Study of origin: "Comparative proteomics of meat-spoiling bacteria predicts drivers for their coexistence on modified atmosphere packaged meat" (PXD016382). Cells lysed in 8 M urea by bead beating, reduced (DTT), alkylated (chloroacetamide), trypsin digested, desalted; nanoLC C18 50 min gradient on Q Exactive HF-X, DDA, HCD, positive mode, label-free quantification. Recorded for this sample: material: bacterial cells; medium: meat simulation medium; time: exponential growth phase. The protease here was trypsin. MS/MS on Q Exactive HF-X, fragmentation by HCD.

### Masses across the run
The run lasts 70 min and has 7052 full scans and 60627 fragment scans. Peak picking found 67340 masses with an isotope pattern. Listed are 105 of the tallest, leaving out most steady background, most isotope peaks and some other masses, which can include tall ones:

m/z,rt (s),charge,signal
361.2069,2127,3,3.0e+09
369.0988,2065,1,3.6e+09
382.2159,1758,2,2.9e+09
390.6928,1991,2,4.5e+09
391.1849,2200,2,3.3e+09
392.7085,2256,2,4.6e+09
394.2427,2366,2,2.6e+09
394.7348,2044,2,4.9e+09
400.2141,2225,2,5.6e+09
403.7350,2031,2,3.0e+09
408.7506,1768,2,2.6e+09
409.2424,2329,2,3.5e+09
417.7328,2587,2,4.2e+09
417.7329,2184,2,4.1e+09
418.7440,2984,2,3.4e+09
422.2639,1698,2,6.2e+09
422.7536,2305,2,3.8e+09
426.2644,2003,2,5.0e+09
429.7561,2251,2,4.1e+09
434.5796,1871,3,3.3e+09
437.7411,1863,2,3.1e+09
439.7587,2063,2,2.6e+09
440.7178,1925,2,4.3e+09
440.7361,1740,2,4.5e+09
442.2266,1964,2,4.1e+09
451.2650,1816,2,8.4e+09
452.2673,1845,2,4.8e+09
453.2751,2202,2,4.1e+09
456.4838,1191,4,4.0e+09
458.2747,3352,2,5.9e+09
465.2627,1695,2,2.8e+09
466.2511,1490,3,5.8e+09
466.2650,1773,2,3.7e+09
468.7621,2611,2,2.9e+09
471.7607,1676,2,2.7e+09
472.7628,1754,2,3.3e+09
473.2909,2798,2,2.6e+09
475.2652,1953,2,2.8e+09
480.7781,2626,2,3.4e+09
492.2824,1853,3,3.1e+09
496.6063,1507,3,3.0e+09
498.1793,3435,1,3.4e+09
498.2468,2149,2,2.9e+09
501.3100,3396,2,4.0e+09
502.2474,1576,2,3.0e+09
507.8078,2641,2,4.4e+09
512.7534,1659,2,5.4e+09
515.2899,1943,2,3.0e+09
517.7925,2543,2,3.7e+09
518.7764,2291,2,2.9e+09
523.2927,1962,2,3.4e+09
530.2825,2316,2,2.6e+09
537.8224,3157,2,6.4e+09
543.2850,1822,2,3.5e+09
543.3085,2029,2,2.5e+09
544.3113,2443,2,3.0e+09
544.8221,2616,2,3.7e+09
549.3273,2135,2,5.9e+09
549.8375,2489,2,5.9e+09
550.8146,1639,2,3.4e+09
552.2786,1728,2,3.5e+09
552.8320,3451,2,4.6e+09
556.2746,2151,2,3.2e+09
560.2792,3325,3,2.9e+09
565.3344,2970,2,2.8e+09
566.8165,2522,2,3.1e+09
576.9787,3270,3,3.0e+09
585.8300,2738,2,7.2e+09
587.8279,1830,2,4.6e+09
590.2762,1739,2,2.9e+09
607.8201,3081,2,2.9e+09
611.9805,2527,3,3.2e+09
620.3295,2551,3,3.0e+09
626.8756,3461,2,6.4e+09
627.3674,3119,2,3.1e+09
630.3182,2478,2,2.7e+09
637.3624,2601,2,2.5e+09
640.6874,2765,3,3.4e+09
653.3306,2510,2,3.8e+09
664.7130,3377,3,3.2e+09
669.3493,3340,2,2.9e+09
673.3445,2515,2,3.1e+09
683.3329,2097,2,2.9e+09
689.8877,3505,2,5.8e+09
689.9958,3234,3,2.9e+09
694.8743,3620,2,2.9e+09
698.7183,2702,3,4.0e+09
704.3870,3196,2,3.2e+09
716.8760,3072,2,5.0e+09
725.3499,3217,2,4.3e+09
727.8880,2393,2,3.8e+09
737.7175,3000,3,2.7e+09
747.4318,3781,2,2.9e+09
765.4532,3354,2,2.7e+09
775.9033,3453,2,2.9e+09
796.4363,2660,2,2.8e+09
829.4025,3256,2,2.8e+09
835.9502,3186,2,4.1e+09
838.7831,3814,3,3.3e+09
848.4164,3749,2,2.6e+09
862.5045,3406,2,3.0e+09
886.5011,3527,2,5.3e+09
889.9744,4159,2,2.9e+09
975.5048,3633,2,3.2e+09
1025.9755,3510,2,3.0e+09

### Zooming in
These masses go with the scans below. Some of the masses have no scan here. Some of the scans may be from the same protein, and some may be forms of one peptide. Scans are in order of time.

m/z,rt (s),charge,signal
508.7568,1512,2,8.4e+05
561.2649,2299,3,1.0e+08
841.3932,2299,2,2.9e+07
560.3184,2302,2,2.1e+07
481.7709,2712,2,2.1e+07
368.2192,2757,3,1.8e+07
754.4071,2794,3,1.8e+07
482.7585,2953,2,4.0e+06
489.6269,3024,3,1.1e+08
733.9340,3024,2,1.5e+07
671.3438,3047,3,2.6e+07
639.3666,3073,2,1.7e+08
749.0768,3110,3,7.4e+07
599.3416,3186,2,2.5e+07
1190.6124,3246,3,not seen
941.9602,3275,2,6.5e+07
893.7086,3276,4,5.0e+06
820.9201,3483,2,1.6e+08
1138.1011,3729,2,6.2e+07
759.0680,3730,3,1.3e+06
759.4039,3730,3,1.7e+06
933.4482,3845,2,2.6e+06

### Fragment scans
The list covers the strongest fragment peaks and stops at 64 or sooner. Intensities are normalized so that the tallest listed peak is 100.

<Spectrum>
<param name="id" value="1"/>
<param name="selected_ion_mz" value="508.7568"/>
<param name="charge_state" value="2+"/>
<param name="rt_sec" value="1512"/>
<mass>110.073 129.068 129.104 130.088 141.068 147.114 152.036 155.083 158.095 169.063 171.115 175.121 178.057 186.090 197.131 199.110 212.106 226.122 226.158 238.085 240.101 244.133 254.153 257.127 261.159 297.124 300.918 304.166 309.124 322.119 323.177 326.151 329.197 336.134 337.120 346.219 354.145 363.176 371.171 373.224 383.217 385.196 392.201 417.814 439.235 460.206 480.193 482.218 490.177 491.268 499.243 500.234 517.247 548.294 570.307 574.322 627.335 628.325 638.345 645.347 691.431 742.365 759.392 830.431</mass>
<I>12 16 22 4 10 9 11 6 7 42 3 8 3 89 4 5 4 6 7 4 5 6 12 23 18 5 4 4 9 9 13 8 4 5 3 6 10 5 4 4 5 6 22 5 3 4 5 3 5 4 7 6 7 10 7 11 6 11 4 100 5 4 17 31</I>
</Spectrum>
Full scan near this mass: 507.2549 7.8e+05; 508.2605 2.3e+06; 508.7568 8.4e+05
Peaks accounted for: y1 = 147.11, y2 = 261.16, y3 = 392.20, y4 = 491.27, y5 = 548.29, y6 = 645.35, y6^2 = 323.18, y7 = 759.39, y8 = 830.43, b2 = 186.09, b3 = 257.13, b4 = 371.17, y1-H2O = 129.10, y1-NH3 = 130.09, y2-NH3 = 244.13, y6-NH3 = 628.33, y7-NH3 = 742.37, b2-NH3 = 169.06, b3-NH3 = 240.10, b4-NH3 = 354.15, a2 = 158.10, int. PG = 155.08, int. NP = 212.11, int. PGV = 254.15, int. PGVM = 385.20, int. PGVMN = 499.24
Proposed peptides:
#1 GQANPGVMNK at M+1 (confidence 90%)

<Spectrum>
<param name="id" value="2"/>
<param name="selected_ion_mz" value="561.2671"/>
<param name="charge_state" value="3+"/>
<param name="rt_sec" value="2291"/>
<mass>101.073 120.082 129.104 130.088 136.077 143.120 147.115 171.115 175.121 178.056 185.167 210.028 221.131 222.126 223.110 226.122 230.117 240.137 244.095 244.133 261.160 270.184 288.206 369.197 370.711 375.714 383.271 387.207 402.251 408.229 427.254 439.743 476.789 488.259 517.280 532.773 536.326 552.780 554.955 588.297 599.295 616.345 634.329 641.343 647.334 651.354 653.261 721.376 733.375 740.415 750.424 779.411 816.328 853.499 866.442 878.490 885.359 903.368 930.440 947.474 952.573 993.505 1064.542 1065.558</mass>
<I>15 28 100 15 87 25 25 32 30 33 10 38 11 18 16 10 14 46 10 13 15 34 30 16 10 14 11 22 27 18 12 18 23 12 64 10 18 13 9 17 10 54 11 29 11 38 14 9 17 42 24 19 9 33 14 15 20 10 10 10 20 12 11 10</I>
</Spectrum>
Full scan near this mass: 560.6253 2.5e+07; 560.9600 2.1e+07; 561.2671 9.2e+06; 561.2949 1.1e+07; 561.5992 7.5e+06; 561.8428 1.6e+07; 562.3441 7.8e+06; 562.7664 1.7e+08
Peaks accounted for: y1 = 175.12, y3 = 402.25, y4 = 517.28, y5 = 616.35, y6 = 779.41, y7 = 866.44, b7 = 653.26, b8 = 816.33, b9 = 903.37, b9-H2O = 885.36, int. GAD = 244.10, imm Y = 136.08
Proposed peptides:
#1 NTHGADGYSYVDLNR (confidence 99%)

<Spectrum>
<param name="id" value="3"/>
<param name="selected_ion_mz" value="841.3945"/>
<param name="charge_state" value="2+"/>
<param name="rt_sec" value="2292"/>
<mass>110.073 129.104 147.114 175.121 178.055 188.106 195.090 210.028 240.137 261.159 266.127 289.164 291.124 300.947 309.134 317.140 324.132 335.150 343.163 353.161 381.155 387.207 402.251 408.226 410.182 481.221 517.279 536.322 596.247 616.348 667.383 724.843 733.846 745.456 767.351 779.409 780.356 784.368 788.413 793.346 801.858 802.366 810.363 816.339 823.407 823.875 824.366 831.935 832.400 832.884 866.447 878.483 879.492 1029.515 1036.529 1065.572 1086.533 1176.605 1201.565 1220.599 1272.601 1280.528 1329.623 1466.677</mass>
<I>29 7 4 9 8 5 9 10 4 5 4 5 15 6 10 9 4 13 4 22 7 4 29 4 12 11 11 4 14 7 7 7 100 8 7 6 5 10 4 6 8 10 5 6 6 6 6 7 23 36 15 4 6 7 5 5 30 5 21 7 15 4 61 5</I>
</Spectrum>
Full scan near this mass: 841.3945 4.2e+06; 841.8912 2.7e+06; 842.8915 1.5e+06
Same neutral mass as scan 2, at another charge and at about the same time. The peaks in common include that scan's b8, y1, y3, y4, y5, y6 and y7.
Peaks accounted for: y1 = 175.12, y2 = 289.16, y3 = 402.25, y4 = 517.28, y5 = 616.35, y6 = 779.41, y7 = 866.45, y8 = 1029.52, y9 = 1086.53, y10 = 1201.57, y11 = 1272.60, y12 = 1329.62, y13 = 1466.68, y13^2 = 733.85, y14^2 = 784.37, b3 = 353.16, b4 = 410.18, b5 = 481.22, b6 = 596.25, b8 = 816.34, b12 = 1280.53, y13-H2O^2 = 724.84, b3-H2O = 335.15, a2 = 188.11, parent-NH3^2 = 832.88, int. HG = 195.09, int. HGA = 266.13, int. DLN = 343.16, int. HGAD = 381.16, imm H = 110.07
Proposed peptides:
#1 NTHGADGYSYVDLNR (confidence 99%)

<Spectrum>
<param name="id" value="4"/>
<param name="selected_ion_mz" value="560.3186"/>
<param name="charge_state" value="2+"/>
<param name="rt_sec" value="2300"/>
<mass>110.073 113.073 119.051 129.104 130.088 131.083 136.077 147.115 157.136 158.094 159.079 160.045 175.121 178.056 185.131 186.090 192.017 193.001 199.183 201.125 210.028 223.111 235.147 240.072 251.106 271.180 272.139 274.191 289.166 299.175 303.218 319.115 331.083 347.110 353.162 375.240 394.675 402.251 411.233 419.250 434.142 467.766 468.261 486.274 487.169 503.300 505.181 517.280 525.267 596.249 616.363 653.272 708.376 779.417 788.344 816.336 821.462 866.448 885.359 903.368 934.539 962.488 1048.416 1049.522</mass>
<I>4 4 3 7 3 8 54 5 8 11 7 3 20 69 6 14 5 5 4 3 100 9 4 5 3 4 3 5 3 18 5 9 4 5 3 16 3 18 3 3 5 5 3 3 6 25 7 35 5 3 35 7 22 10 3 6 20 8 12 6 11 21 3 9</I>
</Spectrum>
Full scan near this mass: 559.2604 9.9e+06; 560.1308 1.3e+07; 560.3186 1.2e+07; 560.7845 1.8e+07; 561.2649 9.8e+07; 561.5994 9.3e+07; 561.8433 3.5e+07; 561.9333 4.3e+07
Peaks accounted for: y1 = 175.12, y2 = 303.22, y5 = 708.38, y6 = 821.46, y6^2 = 411.23, y7 = 934.54, y8^2 = 503.30, b2 = 186.09, b3 = 299.18, a2 = 158.09, a3 = 271.18
Proposed peptides:
#1 NALIFEEKR (confidence 99%)
Probably co-isolated: NTHGADGYSYVDLNR (3+), giving y2 = 289.17, b3 = 353.16, y3 = 402.25, y4 = 517.28, b6 = 596.25, b7 = 653.27, y6 = 779.42, b8 = 816.34, y7 = 866.45, b9 = 903.37

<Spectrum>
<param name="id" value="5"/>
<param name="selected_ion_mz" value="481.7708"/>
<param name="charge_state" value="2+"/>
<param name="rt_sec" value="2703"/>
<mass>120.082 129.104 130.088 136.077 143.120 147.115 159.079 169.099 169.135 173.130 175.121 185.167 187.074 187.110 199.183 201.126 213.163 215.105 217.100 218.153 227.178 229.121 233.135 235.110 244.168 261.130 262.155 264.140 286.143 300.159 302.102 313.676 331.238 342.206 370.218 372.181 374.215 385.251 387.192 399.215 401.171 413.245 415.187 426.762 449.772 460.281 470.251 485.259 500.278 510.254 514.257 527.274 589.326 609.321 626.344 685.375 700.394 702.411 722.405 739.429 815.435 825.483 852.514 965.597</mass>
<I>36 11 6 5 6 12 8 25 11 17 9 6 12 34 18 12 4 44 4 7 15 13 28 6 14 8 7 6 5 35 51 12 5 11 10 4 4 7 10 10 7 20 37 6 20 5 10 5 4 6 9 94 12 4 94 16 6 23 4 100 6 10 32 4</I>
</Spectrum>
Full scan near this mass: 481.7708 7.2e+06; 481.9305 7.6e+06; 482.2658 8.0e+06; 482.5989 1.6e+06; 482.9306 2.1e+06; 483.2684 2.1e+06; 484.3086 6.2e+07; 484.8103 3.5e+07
Peaks accounted for: y1 = 147.12, y2 = 218.15, y3 = 331.24, y4 = 460.28, y5 = 589.33, y6 = 702.41, b2 = 261.13, b3 = 374.22, y1-H2O = 129.10, y1-NH3 = 130.09, y2-NH3 = 201.13, a2 = 233.14, parent-CH4SO^2 = 449.77
Proposed peptides:
#1 M(ox)LLEELAK (confidence 90%)

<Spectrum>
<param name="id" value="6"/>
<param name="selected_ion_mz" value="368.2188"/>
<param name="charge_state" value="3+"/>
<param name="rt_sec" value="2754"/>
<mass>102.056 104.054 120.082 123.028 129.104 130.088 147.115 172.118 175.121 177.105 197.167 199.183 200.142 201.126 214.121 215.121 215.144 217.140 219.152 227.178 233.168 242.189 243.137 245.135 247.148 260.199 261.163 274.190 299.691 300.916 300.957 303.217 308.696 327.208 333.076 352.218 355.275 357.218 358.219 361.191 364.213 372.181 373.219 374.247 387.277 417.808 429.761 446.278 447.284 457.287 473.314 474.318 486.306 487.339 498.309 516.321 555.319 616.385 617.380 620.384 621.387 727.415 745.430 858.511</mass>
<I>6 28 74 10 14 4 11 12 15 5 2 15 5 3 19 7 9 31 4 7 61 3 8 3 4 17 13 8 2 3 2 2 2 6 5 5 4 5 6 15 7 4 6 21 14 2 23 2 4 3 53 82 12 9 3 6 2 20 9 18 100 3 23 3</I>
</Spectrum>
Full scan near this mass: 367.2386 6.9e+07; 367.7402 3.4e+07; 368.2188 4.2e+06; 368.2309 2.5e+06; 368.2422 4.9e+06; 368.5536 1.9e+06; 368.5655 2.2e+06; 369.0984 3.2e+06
Peaks accounted for: y1 = 175.12, y2 = 303.22, y4 = 487.34, y5 = 616.39, y5^2 = 308.70, y6 = 745.43, y6^2 = 373.22, y7 = 858.51, y7^2 = 429.76, y8^2 = 486.31, b2 = 245.14, b3 = 358.22, y5-H2O^2 = 299.69, y6-H2O = 727.42, y6-H2O^2 = 364.21, a2 = 217.14, int. LEE = 372.18, imm E = 102.06, imm M = 104.05
Proposed peptides:
#1 MLLEELAKR (confidence 99%)

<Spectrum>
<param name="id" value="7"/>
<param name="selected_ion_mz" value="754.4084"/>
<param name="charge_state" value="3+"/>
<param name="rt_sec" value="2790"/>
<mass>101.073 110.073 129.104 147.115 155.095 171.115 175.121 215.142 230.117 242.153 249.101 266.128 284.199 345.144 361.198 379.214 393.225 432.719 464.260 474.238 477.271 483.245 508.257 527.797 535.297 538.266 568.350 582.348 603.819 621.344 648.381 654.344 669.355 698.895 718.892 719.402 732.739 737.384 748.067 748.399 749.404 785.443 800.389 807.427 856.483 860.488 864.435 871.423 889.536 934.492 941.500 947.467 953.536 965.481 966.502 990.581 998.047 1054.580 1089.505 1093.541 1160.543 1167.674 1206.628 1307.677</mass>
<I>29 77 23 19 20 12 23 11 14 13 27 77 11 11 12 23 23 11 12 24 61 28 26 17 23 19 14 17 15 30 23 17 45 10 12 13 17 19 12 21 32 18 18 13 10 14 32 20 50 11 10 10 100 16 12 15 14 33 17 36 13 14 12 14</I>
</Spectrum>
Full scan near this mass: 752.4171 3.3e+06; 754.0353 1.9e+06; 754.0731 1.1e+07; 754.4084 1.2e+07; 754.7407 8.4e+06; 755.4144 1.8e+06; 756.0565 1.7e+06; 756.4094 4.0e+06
Peaks accounted for: y1 = 147.12, y4 = 464.26, y5 = 535.30, y6 = 648.38, y7 = 785.44, y7^2 = 393.23, y8 = 856.48, y9 = 953.54, y9^2 = 477.27, y10 = 1054.58, y10^2 = 527.80, y11 = 1167.67, y13^2 = 698.90, y17^2 = 941.50, y18^2 = 998.05, b2 = 266.13, b3 = 379.21, b4 = 508.26, b5 = 621.34, b6 = 749.40, b7 = 864.44, b7^2 = 432.72, b8 = 965.48, b8^2 = 483.25, b9 = 1093.54, b10 = 1206.63, b10^2 = 603.82, b11 = 1307.68, b11^2 = 654.34, y1-H2O = 129.10, y9-CH4SO = 889.54, y10-CH4SO = 990.58, b2-NH3 = 249.10, b8-H2O = 947.47, b8-H2O^2 = 474.24, b9-H2O^2 = 538.27, parent-CH4SO^3 = 732.74, parent-H2O^3 = 748.07, parent-NH3^3 = 748.40, int. LT = 215.14, int. TQ = 230.12, int. QI = 242.15, int. QDT = 345.14, imm Q = 101.07, imm H = 110.07
Proposed peptides:
#1 HQIELQDTQLTPAHLAGM(ox)IK at M+1 (confidence 99%)

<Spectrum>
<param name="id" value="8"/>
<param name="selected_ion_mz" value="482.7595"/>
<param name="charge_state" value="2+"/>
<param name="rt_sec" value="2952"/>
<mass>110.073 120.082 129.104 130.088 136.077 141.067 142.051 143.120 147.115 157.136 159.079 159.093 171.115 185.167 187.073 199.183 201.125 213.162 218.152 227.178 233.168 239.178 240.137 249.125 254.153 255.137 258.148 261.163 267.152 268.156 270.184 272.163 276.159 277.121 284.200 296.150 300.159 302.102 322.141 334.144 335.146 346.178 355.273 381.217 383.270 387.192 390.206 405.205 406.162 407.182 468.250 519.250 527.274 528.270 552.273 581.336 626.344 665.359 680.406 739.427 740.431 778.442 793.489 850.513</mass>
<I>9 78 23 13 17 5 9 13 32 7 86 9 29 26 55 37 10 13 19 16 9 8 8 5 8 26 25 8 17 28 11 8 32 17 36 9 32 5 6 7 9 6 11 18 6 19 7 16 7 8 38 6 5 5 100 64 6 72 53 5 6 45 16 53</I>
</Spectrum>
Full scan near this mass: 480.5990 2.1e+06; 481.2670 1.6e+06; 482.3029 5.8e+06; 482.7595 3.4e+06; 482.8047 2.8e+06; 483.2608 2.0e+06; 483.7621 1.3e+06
Peaks accounted for: y1 = 147.12, y2 = 276.16, y3 = 405.21, y4 = 552.27, y5 = 665.36, y6 = 778.44, b2 = 187.07, b3 = 300.16, y1-H2O = 129.10, y1-NH3 = 130.09, y2-H2O = 258.15, y3-H2O = 387.19, a2 = 159.08, a3 = 272.16, int. LI-CO = 199.18, int. LI = 227.18, int. IF-CO = 233.17, int. FE-CO = 249.13, int. IF = 261.16, int. FE = 277.12, int. IFE = 390.21, int. IFEE = 519.25, imm F = 120.08
Proposed peptides:
#1 N(deam)ALIFEEK (confidence 98%)

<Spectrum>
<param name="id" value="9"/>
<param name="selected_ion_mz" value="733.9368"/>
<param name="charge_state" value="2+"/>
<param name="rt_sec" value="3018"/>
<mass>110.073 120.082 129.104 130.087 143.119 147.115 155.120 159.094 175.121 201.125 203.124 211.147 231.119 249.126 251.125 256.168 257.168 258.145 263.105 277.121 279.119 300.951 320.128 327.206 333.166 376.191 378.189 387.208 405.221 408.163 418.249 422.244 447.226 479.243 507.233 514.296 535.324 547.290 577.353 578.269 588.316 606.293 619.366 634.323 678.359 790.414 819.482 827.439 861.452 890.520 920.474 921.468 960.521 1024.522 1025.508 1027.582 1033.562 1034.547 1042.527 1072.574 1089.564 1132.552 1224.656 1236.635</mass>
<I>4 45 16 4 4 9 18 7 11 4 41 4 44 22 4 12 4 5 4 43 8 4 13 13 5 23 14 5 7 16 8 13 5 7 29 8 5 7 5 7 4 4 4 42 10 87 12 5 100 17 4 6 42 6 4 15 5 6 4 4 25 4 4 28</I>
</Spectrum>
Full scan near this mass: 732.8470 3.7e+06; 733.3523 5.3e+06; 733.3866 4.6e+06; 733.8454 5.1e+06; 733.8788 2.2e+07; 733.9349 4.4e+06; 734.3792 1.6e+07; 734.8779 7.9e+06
Peaks accounted for: y1 = 175.12, y5 = 619.37, y7 = 819.48, y8 = 890.52, y9 = 1027.58, y9^2 = 514.30, b3 = 256.17, b4 = 327.21, b6 = 577.35, y3-NH3 = 418.25, imm H = 110.07, imm F = 120.08
Proposed peptides:
#1 AALALHATVSPFIR (confidence 99%)
Probably co-isolated: VMFEVAGVSEATAR (2+), giving b2 = 231.12, b3 = 378.19, b4 = 507.23, y5 = 547.29, y6 = 634.32, y8 = 790.41, y9 = 861.45, y10 = 960.52, y11 = 1089.56, y12 = 1236.64

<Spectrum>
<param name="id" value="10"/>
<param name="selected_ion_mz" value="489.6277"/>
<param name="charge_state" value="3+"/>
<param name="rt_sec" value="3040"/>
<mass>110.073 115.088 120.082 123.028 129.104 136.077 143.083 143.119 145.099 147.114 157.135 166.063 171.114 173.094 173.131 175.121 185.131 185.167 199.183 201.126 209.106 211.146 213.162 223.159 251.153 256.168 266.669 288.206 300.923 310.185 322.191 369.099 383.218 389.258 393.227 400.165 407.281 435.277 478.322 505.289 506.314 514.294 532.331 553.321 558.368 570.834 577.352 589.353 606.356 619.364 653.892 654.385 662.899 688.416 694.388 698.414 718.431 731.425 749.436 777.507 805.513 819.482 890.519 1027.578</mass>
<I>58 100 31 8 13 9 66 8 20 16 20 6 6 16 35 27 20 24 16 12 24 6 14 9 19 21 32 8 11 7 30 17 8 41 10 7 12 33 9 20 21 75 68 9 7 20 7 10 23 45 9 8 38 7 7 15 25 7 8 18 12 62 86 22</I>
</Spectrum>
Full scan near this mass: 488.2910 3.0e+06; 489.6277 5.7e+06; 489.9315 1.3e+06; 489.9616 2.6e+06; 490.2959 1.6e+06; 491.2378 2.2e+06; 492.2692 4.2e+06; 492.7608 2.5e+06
Same neutral mass as scan 9, in a different charge state and at about the same time. Shared peaks include that scan's b3, b6, y1, y5, y7, y8, y9 and y9^2.
Peaks accounted for: y1 = 175.12, y2 = 288.21, y3 = 435.28, y4 = 532.33, y4^2 = 266.67, y5 = 619.36, y5^2 = 310.19, y6 = 718.43, y7 = 819.48, y8 = 890.52, y9 = 1027.58, y9^2 = 514.29, y10^2 = 570.83, y11^2 = 606.36, y12^2 = 662.90, y13^2 = 698.41, b2 = 143.08, b3 = 256.17, b6 = 577.35, b8 = 749.44, y9-H2O^2 = 505.29, y12-H2O^2 = 653.89, y12-NH3^2 = 654.39, b8-H2O = 731.43, a2 = 115.09, int. AT-CO = 145.10, int. AL-CO = 157.14, int. AT = 173.09, int. TV-CO = 173.13, int. AL = 185.13, int. TV = 201.13, int. HA = 209.11, int. LH-CO = 223.16, int. LH = 251.15, int. ALH = 322.19, int. ALHA = 393.23, imm H = 110.07, imm F = 120.08
Proposed peptides:
#1 AALALHATVSPFIR (confidence 99%)

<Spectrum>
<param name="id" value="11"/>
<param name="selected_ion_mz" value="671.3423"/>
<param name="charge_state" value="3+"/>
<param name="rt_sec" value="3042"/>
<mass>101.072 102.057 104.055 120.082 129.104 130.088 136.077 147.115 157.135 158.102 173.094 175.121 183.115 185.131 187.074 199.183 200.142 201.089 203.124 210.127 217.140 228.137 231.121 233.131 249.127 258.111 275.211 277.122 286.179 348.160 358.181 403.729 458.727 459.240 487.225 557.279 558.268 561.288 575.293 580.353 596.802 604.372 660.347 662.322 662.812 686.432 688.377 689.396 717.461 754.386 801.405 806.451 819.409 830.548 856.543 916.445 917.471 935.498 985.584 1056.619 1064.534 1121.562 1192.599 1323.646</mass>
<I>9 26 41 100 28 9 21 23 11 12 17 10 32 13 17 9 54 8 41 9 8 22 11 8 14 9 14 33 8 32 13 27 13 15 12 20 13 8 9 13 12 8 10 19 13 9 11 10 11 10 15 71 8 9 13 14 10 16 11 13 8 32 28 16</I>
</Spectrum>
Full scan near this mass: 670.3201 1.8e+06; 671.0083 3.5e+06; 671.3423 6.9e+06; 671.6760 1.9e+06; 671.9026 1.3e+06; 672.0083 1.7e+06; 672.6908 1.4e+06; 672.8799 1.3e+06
Peaks accounted for: y1 = 147.12, y2 = 275.21, y5 = 580.35, y7 = 806.45, y7^2 = 403.73, y8 = 935.50, y9 = 1064.53, y10 = 1121.56, y10^2 = 561.29, y11 = 1192.60, y11^2 = 596.80, y12 = 1323.65, y12^2 = 662.32, y14^2 = 754.39, b2 = 228.14, b5 = 575.29, b6 = 688.38, b7 = 819.41, y1-H2O = 129.10, y1-NH3 = 130.09, b2-H2O = 210.13, b3-NH3 = 358.18, b4-NH3 = 487.23, b5-H2O = 557.28, b5-NH3 = 558.27, b7-H2O = 801.41, a1 = 101.07, a2 = 200.14, int. AI-CO = 157.14, int. EA-CO = 173.09, int. AI = 185.13, int. GE = 187.07, int. EA = 201.09, int. FE-CO = 249.13, int. AGE = 258.11, int. FE = 277.12, int. FEA = 348.16, int. PESFAK = 660.35, imm E = 102.06, imm M = 104.06, imm F = 120.08
Proposed peptides:
#1 QVFEAIMAGEEPESFAKK at M+1 (confidence 99%)

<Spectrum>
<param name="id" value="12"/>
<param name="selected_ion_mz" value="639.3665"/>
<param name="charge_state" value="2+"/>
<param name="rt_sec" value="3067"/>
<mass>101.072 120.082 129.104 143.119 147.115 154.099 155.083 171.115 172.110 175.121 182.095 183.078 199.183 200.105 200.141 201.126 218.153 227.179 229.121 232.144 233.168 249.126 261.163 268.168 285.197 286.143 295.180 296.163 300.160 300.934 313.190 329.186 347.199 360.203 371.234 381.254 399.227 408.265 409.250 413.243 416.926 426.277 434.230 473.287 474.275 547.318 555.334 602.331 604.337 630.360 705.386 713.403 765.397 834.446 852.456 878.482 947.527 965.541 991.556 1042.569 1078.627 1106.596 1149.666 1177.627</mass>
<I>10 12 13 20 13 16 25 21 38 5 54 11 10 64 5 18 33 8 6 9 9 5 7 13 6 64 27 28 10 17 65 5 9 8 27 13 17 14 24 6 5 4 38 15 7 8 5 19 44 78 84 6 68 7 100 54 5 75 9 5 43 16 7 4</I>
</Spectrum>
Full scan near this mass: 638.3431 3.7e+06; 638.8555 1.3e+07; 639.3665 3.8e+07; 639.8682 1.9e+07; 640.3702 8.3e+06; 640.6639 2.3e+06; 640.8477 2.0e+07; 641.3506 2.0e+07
Peaks accounted for: y1 = 147.12, y2 = 218.15, y3 = 347.20, y4 = 434.23, y5 = 547.32, y6 = 604.34, y7 = 705.39, y8 = 852.46, y9 = 965.54, y10 = 1078.63, y11 = 1149.67, b2 = 200.11, b3 = 313.19, b4 = 426.28, y1-H2O = 129.10, y2-H2O = 200.14, y2-NH3 = 201.13, y3-H2O = 329.19, y8-H2O = 834.45, y9-H2O = 947.53, b2-H2O = 182.10, b2-NH3 = 183.08, b3-H2O = 295.18, b3-NH3 = 296.16, b4-H2O = 408.27, b4-NH3 = 409.25, b5-H2O = 555.33, b7-H2O = 713.40, b10-H2O = 1042.57, a1 = 101.07, a2 = 172.11, a3 = 285.20, parent-H2O^2 = 630.36, int. IL-CO = 199.18, int. IL = 227.18, int. LF-CO = 233.17, int. FT = 249.13, int. LF = 261.16, imm F = 120.08
Proposed peptides:
#1 QAILFTGISEAK (confidence 99%)
Probably co-isolated: VADIIYEIQGR (2+), giving b2 = 171.12, y1 = 175.12, y2 = 232.14, b3 = 286.14, y3 = 360.20, b4 = 399.23, y4 = 473.29, y5 = 602.33, y6 = 765.40, y7 = 878.48, y9 = 1106.60

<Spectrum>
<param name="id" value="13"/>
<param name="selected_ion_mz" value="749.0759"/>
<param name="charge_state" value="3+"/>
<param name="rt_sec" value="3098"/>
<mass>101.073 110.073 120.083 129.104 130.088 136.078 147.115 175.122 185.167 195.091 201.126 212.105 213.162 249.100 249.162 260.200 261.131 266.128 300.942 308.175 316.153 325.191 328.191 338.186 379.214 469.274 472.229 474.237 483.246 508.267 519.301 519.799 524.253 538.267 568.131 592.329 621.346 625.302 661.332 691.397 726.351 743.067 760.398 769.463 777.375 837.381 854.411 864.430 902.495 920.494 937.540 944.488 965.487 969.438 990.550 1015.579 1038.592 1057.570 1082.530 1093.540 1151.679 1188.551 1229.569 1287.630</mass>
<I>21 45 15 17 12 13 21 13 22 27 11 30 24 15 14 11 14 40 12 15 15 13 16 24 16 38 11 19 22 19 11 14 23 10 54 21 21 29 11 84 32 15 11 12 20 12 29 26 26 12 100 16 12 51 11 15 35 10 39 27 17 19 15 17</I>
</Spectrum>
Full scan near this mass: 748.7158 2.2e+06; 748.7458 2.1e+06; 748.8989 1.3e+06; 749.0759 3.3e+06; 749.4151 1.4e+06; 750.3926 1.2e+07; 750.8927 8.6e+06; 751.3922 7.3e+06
Peaks accounted for: y1 = 147.12, y2 = 260.20, y5 = 519.30, y9 = 937.54, y9^2 = 469.27, y10 = 1038.59, y10^2 = 519.80, y11 = 1151.68, b2 = 266.13, b3 = 379.21, b5 = 621.35, b7 = 864.43, b8 = 965.49, b8^2 = 483.25, b9 = 1093.54, y1-H2O = 129.10, y1-NH3 = 130.09, b2-NH3 = 249.10, b8-H2O^2 = 474.24, b9-H2O^2 = 538.27, parent-NH3^3 = 743.07, imm Q = 101.07, imm H = 110.07
Proposed peptides:
#1 HQIELQDTQLTPAHLAGMIK at M+1 (confidence 99%)

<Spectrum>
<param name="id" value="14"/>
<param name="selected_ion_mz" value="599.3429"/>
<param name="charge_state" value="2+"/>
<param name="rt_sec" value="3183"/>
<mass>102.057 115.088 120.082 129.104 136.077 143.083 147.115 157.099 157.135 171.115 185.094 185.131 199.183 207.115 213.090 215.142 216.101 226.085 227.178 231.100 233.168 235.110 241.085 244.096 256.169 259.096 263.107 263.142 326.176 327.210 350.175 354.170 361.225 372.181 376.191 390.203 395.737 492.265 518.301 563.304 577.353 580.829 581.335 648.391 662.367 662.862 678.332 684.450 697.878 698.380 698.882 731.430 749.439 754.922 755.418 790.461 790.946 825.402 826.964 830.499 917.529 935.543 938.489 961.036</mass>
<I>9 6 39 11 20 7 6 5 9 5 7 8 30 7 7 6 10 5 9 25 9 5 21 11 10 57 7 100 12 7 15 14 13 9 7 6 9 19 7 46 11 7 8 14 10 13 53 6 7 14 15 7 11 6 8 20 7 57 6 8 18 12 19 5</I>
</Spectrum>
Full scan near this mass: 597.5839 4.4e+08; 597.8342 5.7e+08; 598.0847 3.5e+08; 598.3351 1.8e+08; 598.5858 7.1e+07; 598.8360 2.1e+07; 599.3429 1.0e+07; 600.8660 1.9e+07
Against scan 9, the neutral mass is about 269.19 Da lighter. The peaks in common include that scan's b3, b4 and b6. Shifted by that mass: scan 9's y5 to 350.18 (y3 here).
Peaks accounted for: y2 = 263.14, y3 = 350.18, b2 = 143.08, b3 = 256.17, b4 = 327.21, b6 = 577.35, b7 = 648.39, b8 = 749.44, b10 = 935.54, b8-H2O = 731.43, b9-H2O = 830.50, b10-H2O = 917.53, a2 = 115.09, imm F = 120.08
Proposed peptides:
#1 AALALHATVSPF (confidence 99%)

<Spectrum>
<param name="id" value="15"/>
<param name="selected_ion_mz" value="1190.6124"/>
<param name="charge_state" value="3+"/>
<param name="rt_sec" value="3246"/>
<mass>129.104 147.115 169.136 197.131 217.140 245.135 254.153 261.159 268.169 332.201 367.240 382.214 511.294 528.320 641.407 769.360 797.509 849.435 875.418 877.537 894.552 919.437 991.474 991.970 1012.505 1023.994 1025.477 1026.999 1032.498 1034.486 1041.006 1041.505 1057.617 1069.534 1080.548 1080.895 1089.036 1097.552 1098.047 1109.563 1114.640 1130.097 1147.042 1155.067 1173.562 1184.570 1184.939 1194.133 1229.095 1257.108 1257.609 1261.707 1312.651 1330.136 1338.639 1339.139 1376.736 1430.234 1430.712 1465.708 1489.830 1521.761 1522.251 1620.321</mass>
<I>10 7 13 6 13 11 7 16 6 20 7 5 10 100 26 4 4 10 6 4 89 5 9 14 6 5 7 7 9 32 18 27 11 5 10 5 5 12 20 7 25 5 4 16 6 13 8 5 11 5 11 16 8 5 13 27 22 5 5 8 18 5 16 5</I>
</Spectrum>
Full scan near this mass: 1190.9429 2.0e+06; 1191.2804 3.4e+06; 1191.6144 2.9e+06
Peaks accounted for: y1 = 147.12, y2 = 261.16, y5 = 528.32, y6 = 641.41, y9 = 894.55, y10 = 1057.62, y11 = 1114.64, y12 = 1261.71, y13 = 1376.74, y14 = 1489.83, b2 = 245.14, b8 = 849.44, b9 = 1012.51, b10 = 1069.53, b12 = 1312.65, b18^2 = 991.47, b19^2 = 1041.01, b20^2 = 1097.55, b21^2 = 1155.07, b23^2 = 1257.11, b24^2 = 1338.64, b28^2 = 1521.76, y1-H2O = 129.10, y5-NH3 = 511.29, b16-NH3^2 = 875.42, b19-NH3^2 = 1032.50, b20-NH3^2 = 1089.04, b24-NH3^2 = 1330.14, a2 = 217.14, parent-NH3^3 = 1184.94, int. PV-CO = 169.14, int. PV = 197.13, int. PGV = 254.15, int. PVA = 268.17, int. PGVL = 367.24, int. PVAN = 382.21, b18^2 isotope = 991.97, b19^2 isotope = 1041.51, b20^2 isotope = 1098.05, b23^2 isotope = 1257.61, b24^2 isotope = 1339.14, b28^2 isotope = 1522.25
Proposed peptides:
#1 LMSPSPVHYGDKPNENTNVIDFGYPGVLPVANK (confidence 99%)

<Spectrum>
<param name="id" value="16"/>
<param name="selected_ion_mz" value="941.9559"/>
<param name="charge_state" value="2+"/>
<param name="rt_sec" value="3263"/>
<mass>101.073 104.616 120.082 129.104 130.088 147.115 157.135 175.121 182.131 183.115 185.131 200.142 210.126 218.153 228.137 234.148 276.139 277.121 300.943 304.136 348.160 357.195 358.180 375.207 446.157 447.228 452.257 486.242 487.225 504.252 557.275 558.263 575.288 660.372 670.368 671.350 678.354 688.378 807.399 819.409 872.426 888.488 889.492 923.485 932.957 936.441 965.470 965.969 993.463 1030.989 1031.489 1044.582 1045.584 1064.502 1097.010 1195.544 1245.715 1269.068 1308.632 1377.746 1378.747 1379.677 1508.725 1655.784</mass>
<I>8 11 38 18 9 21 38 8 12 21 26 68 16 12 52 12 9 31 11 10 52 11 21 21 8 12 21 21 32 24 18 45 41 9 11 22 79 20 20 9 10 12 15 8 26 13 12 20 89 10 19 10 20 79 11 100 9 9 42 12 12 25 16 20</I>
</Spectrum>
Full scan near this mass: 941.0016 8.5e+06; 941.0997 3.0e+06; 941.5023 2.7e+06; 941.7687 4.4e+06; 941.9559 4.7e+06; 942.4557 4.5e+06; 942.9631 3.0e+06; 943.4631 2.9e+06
Peaks accounted for: y1 = 147.12, y2 = 218.15, y4 = 452.26, y6 = 678.35, y7 = 807.40, y8 = 936.44, y9 = 993.46, y10 = 1064.50, y11 = 1195.54, y12 = 1308.63, y13 = 1379.68, y14 = 1508.73, y15 = 1655.78, b2 = 228.14, b3 = 375.21, b4 = 504.25, b5 = 575.29, b6 = 688.38, b7 = 819.41, y1-H2O = 129.10, y1-NH3 = 130.09, b2-H2O = 210.13, b3-H2O = 357.20, b3-NH3 = 358.18, b4-H2O = 486.24, b4-NH3 = 487.23, b5-H2O = 557.28, b5-NH3 = 558.26, b6-H2O = 670.37, b6-NH3 = 671.35, a1 = 101.07, a2 = 200.14, parent-H2O^2 = 932.96, int. AI-CO = 157.14, int. AI = 185.13, int. FE = 277.12, int. FEA = 348.16, int. VFEA = 447.23, imm F = 120.08
Proposed peptides:
#1 QVFEAIMAGEEPESFAK (confidence 90%)

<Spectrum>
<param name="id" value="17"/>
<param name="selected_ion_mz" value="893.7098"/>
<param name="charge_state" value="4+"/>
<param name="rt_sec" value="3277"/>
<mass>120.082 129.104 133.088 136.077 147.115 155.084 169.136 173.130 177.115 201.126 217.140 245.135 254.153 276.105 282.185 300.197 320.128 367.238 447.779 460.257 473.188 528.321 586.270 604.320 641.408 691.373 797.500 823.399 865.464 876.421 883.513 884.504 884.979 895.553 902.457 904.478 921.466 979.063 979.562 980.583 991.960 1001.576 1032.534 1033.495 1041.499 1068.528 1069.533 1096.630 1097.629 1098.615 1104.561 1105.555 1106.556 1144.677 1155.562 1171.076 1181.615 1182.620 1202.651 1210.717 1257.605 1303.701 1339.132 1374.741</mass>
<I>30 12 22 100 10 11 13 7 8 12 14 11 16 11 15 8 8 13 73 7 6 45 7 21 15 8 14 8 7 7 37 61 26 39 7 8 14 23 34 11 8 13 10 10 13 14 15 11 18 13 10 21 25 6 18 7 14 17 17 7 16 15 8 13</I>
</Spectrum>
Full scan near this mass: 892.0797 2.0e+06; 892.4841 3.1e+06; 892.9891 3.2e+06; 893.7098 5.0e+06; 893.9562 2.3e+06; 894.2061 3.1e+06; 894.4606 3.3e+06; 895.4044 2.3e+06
Peaks accounted for: y1 = 147.12, y5 = 528.32, y6 = 641.41, y8 = 797.50, y9^2 = 447.78, b2 = 245.14, b10 = 1069.53, b18^2 = 991.96, b19^2 = 1041.50, b21^2 = 1155.56, b23^2 = 1257.61, b24^2 = 1339.13, y1-H2O = 129.10, a2 = 217.14, int. PGV = 254.15, int. DFG = 320.13, int. PGVL = 367.24, int. HYGD = 473.19, imm F = 120.08, imm Y = 136.08
Proposed peptides:
#1 LMSPSPVHYGDKPNEN(deam)TNVIDFGYPGVLPVANK at M+1 (confidence 35%)
#2 LMSPSPVHYGDKPN(deam)ENTNVIDFGYPGVLPVANK at M+1 (confidence 25%)
#3 LMSPSPVHYGDKPNENTN(deam)VIDFGYPGVLPVANK at M+1 (confidence 25%)

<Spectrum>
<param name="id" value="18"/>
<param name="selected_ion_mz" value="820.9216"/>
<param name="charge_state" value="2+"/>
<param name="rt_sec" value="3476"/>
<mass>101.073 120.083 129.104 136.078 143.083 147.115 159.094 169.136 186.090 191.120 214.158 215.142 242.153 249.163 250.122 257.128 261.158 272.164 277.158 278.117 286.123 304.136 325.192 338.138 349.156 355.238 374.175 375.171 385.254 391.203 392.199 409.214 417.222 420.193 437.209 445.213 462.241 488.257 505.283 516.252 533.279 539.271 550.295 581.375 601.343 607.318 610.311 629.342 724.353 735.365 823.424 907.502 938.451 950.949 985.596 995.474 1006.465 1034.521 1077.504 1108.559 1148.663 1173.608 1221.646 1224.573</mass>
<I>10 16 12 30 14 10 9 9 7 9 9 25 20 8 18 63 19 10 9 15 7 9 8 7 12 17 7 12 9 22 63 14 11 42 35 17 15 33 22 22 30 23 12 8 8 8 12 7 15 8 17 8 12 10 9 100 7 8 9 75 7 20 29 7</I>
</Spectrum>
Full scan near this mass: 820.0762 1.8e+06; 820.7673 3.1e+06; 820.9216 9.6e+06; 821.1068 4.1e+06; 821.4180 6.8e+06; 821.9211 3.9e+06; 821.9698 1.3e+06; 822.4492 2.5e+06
Peaks accounted for: y1 = 147.12, y2 = 261.16, y3 = 392.20, y4 = 539.27, y5 = 610.31, y6 = 724.35, y7 = 823.42, y8 = 938.45, y9 = 995.47, y10 = 1108.56, y11 = 1221.65, b2 = 143.08, b3 = 257.13, b4 = 420.19, b5 = 533.28, y1-H2O = 129.10, y3-NH3 = 375.17, b5-NH3 = 516.25, b6-NH3 = 629.34, a5 = 505.28, int. AN = 186.09, int. YL-CO = 249.16, int. NY-CO = 250.12, int. YL = 277.16, int. NY = 278.12, int. ANY = 349.16, int. NYL = 391.20, int. ANYL = 462.24, imm F = 120.08, imm Y = 136.08
Proposed peptides:
#1 AANYLIGDVNAFMNK (confidence 99%)
Probably co-isolated: MTALFAAMNTNNWR (2+), giving b3 = 304.14, b4 = 417.22, y8 = 1006.47, y9 = 1077.50, y10 = 1224.57

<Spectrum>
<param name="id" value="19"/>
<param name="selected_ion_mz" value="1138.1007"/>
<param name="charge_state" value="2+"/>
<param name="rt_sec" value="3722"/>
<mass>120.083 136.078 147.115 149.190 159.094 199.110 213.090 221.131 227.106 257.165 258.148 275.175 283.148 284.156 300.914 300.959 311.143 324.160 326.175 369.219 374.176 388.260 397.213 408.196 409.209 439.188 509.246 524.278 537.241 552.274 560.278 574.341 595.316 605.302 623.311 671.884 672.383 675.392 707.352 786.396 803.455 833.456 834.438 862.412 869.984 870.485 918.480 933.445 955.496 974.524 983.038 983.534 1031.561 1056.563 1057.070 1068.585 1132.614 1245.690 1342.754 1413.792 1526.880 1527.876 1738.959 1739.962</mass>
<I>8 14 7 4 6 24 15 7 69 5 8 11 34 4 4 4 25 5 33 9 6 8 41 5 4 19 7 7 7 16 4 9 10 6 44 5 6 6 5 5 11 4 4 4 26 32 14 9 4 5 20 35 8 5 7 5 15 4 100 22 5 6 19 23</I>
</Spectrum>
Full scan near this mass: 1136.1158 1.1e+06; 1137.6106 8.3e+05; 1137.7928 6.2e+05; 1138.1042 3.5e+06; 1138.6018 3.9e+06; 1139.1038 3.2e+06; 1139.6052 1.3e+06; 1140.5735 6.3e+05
Peaks accounted for: y1 = 147.12, y2 = 275.18, y3 = 388.26, y4 = 574.34, y5 = 675.39, y6 = 803.46, y7 = 918.48, y8 = 1031.56, y9 = 1132.61, y10 = 1245.69, y11 = 1342.75, y11^2 = 671.88, y12 = 1413.79, y13 = 1526.88, y15 = 1738.96, y15^2 = 869.98, y17^2 = 983.04, y18^2 = 1056.56, b2 = 311.14, b3 = 408.20, b4 = 537.24, b7 = 862.41, b8 = 933.45, y2-H2O = 257.17, y2-NH3 = 258.15, y17-NH3^2 = 974.52, a2 = 283.15, a4 = 509.25, int. PE-CO = 199.11, int. PD = 213.09, int. PE = 227.11, int. PEP = 324.16, int. PDL = 326.18, int. FPE = 374.18, int. PDLA = 397.21, int. PEPD = 439.19, int. PEPDL = 552.27, int. PEPDLA = 623.31, imm F = 120.08, imm Y = 136.08, imm W = 159.09, y11^2 isotope = 672.38, y15^2 isotope = 870.49, y17^2 isotope = 983.53, y18^2 isotope = 1057.07, y13 isotope = 1527.88, y15 isotope = 1739.96
Proposed peptides:
#1 YFPEPDLAPITIDQTWIQK (confidence 99%)

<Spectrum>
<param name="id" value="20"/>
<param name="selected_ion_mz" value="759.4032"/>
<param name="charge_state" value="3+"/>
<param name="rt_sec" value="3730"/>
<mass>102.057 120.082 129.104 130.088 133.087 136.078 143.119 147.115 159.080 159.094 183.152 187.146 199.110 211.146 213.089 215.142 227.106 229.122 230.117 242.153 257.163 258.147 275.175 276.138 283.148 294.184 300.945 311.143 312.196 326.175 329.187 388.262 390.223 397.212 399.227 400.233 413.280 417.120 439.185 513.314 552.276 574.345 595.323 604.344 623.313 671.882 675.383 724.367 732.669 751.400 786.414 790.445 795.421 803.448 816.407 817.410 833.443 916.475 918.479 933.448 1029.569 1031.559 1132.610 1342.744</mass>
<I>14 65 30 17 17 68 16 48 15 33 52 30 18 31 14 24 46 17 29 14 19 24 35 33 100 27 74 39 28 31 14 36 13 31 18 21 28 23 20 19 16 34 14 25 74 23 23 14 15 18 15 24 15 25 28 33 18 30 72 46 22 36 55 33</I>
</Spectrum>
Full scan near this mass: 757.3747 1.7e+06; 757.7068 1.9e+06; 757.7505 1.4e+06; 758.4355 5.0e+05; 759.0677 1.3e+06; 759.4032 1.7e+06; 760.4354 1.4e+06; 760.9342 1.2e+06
Peaks accounted for: y1 = 147.12, y2 = 275.18, y3 = 388.26, y4 = 574.35, y5 = 675.38, y6 = 803.45, y7 = 918.48, y8 = 1031.56, y9 = 1132.61, y11 = 1342.74, y11^2 = 671.88, b2 = 311.14, b8 = 933.45, y1-H2O = 129.10, y1-NH3 = 130.09, y2-H2O = 257.16, y2-NH3 = 258.15, y5-H2O^2 = 329.19, y6-NH3 = 786.41, a2 = 283.15, int. PI-CO = 183.15, int. IT-CO = 187.15, int. PE-CO = 199.11, int. PI = 211.15, int. PD = 213.09, int. IT = 215.14, int. PE = 227.11, int. DL = 229.12, int. QT = 230.12, int. IQ = 242.15, int. PIT-H2O = 294.18, int. PIT = 312.20, int. PDL = 326.18, int. PDLA = 397.21, int. PEPD = 439.19, int. PEPDL = 552.28, int. PEPDLA = 623.31, imm E = 102.06, imm F = 120.08, imm Y = 136.08, imm W = 159.09
Proposed peptides:
#1 YFPEPDLAPITIDQTWIQK at M+1 (confidence 99%)

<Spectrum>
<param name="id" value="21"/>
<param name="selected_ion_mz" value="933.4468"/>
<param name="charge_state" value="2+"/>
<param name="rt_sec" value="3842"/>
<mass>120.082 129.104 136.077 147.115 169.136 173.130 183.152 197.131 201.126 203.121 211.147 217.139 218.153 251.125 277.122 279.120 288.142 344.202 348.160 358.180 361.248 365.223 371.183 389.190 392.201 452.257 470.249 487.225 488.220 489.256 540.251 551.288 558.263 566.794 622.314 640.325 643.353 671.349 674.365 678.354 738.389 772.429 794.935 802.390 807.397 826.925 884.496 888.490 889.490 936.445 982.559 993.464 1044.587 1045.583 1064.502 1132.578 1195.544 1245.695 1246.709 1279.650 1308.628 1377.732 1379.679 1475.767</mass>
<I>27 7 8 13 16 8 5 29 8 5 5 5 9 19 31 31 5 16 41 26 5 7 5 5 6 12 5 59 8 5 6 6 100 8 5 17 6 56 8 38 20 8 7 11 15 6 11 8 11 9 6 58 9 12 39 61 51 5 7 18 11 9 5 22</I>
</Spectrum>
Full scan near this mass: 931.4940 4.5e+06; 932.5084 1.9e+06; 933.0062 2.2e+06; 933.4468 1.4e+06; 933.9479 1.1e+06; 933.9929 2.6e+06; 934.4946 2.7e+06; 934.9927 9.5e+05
Against scan 16, this peptide measures about 17.02 Da lighter. Recurring here: scan 16's y6, y7, y8, y9, y10, y11, y12 and y13. Moved by the same mass: scan 16's b3 to 358.18, b4 to 487.23, b5 to 558.26, b6 to 671.35, b7 to 802.39.
Peaks accounted for: y1 = 147.12, y2 = 218.15, y3 = 365.22, y4 = 452.26, y6 = 678.35, y7 = 807.40, y8 = 936.45, y9 = 993.46, y10 = 1064.50, y11 = 1195.54, y12 = 1308.63, y13 = 1379.68, b3 = 358.18, b4 = 487.23, b5 = 558.26, b6 = 671.35, b7 = 802.39, y1-H2O = 129.10, y2-NH3 = 201.13, b5-H2O = 540.25, a6 = 643.35, int. FE = 277.12, int. FEA = 348.16, imm F = 120.08
Proposed peptides:
#1 (pyro)-QVFEAIMAGEEPESFAK (confidence 99%)

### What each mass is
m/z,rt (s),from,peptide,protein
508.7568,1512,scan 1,GQANPGVMNK at M+1,gatB
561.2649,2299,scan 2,NTHGADGYSYVDLNR,gatB
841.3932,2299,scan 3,NTHGADGYSYVDLNR,gatB
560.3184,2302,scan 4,NALIFEEKR,gatB
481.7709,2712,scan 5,M(ox)LLEELAK,gatB
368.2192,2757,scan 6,MLLEELAKR,gatB
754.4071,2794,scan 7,HQIELQDTQLTPAHLAGM(ox)IK at M+1,gatB
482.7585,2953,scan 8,N(deam)ALIFEEK,gatB
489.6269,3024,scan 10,AALALHATVSPFIR,gatB
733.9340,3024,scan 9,AALALHATVSPFIR,gatB
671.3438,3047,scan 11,QVFEAIMAGEEPESFAKK at M+1,gatB
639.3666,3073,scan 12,QAILFTGISEAK,gatB
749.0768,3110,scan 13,HQIELQDTQLTPAHLAGMIK at M+1,gatB
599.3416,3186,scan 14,AALALHATVSPF,gatB
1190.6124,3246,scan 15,LMSPSPVHYGDKPNENTNVIDFGYPGVLPVANK,gatB
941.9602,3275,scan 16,QVFEAIMAGEEPESFAK,gatB
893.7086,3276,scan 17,LMSPSPVHYGDKPNEN(deam)TNVIDFGYPGVLPVANK at M+1 (uncertain),gatB
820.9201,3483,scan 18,AANYLIGDVNAFMNK,gatB
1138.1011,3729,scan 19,YFPEPDLAPITIDQTWIQK,gatB
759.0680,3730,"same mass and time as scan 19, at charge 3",YFPEPDLAPITIDQTWIQK,gatB
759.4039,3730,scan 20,YFPEPDLAPITIDQTWIQK at M+1,gatB
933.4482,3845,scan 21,(pyro)-QVFEAIMAGEEPESFAK,gatB

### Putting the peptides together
- Scans 1, 2, 3, 4, 5, 6, 7, 8, 9, 10, 11, 12, 13, 14, 15, 16, 17, 18, 19, 20 and 21: 15 peptides of Aspartyl/glutamyl-tRNA(Asn/Gln) amidotransferase subunit B (gatB, A0AB35G1J9). These scans cover residues 24-56, 65-78, 134-148, 177-188, 227-235, 274-292, 345-379, 393-410 and 461-479 of its 479 residues.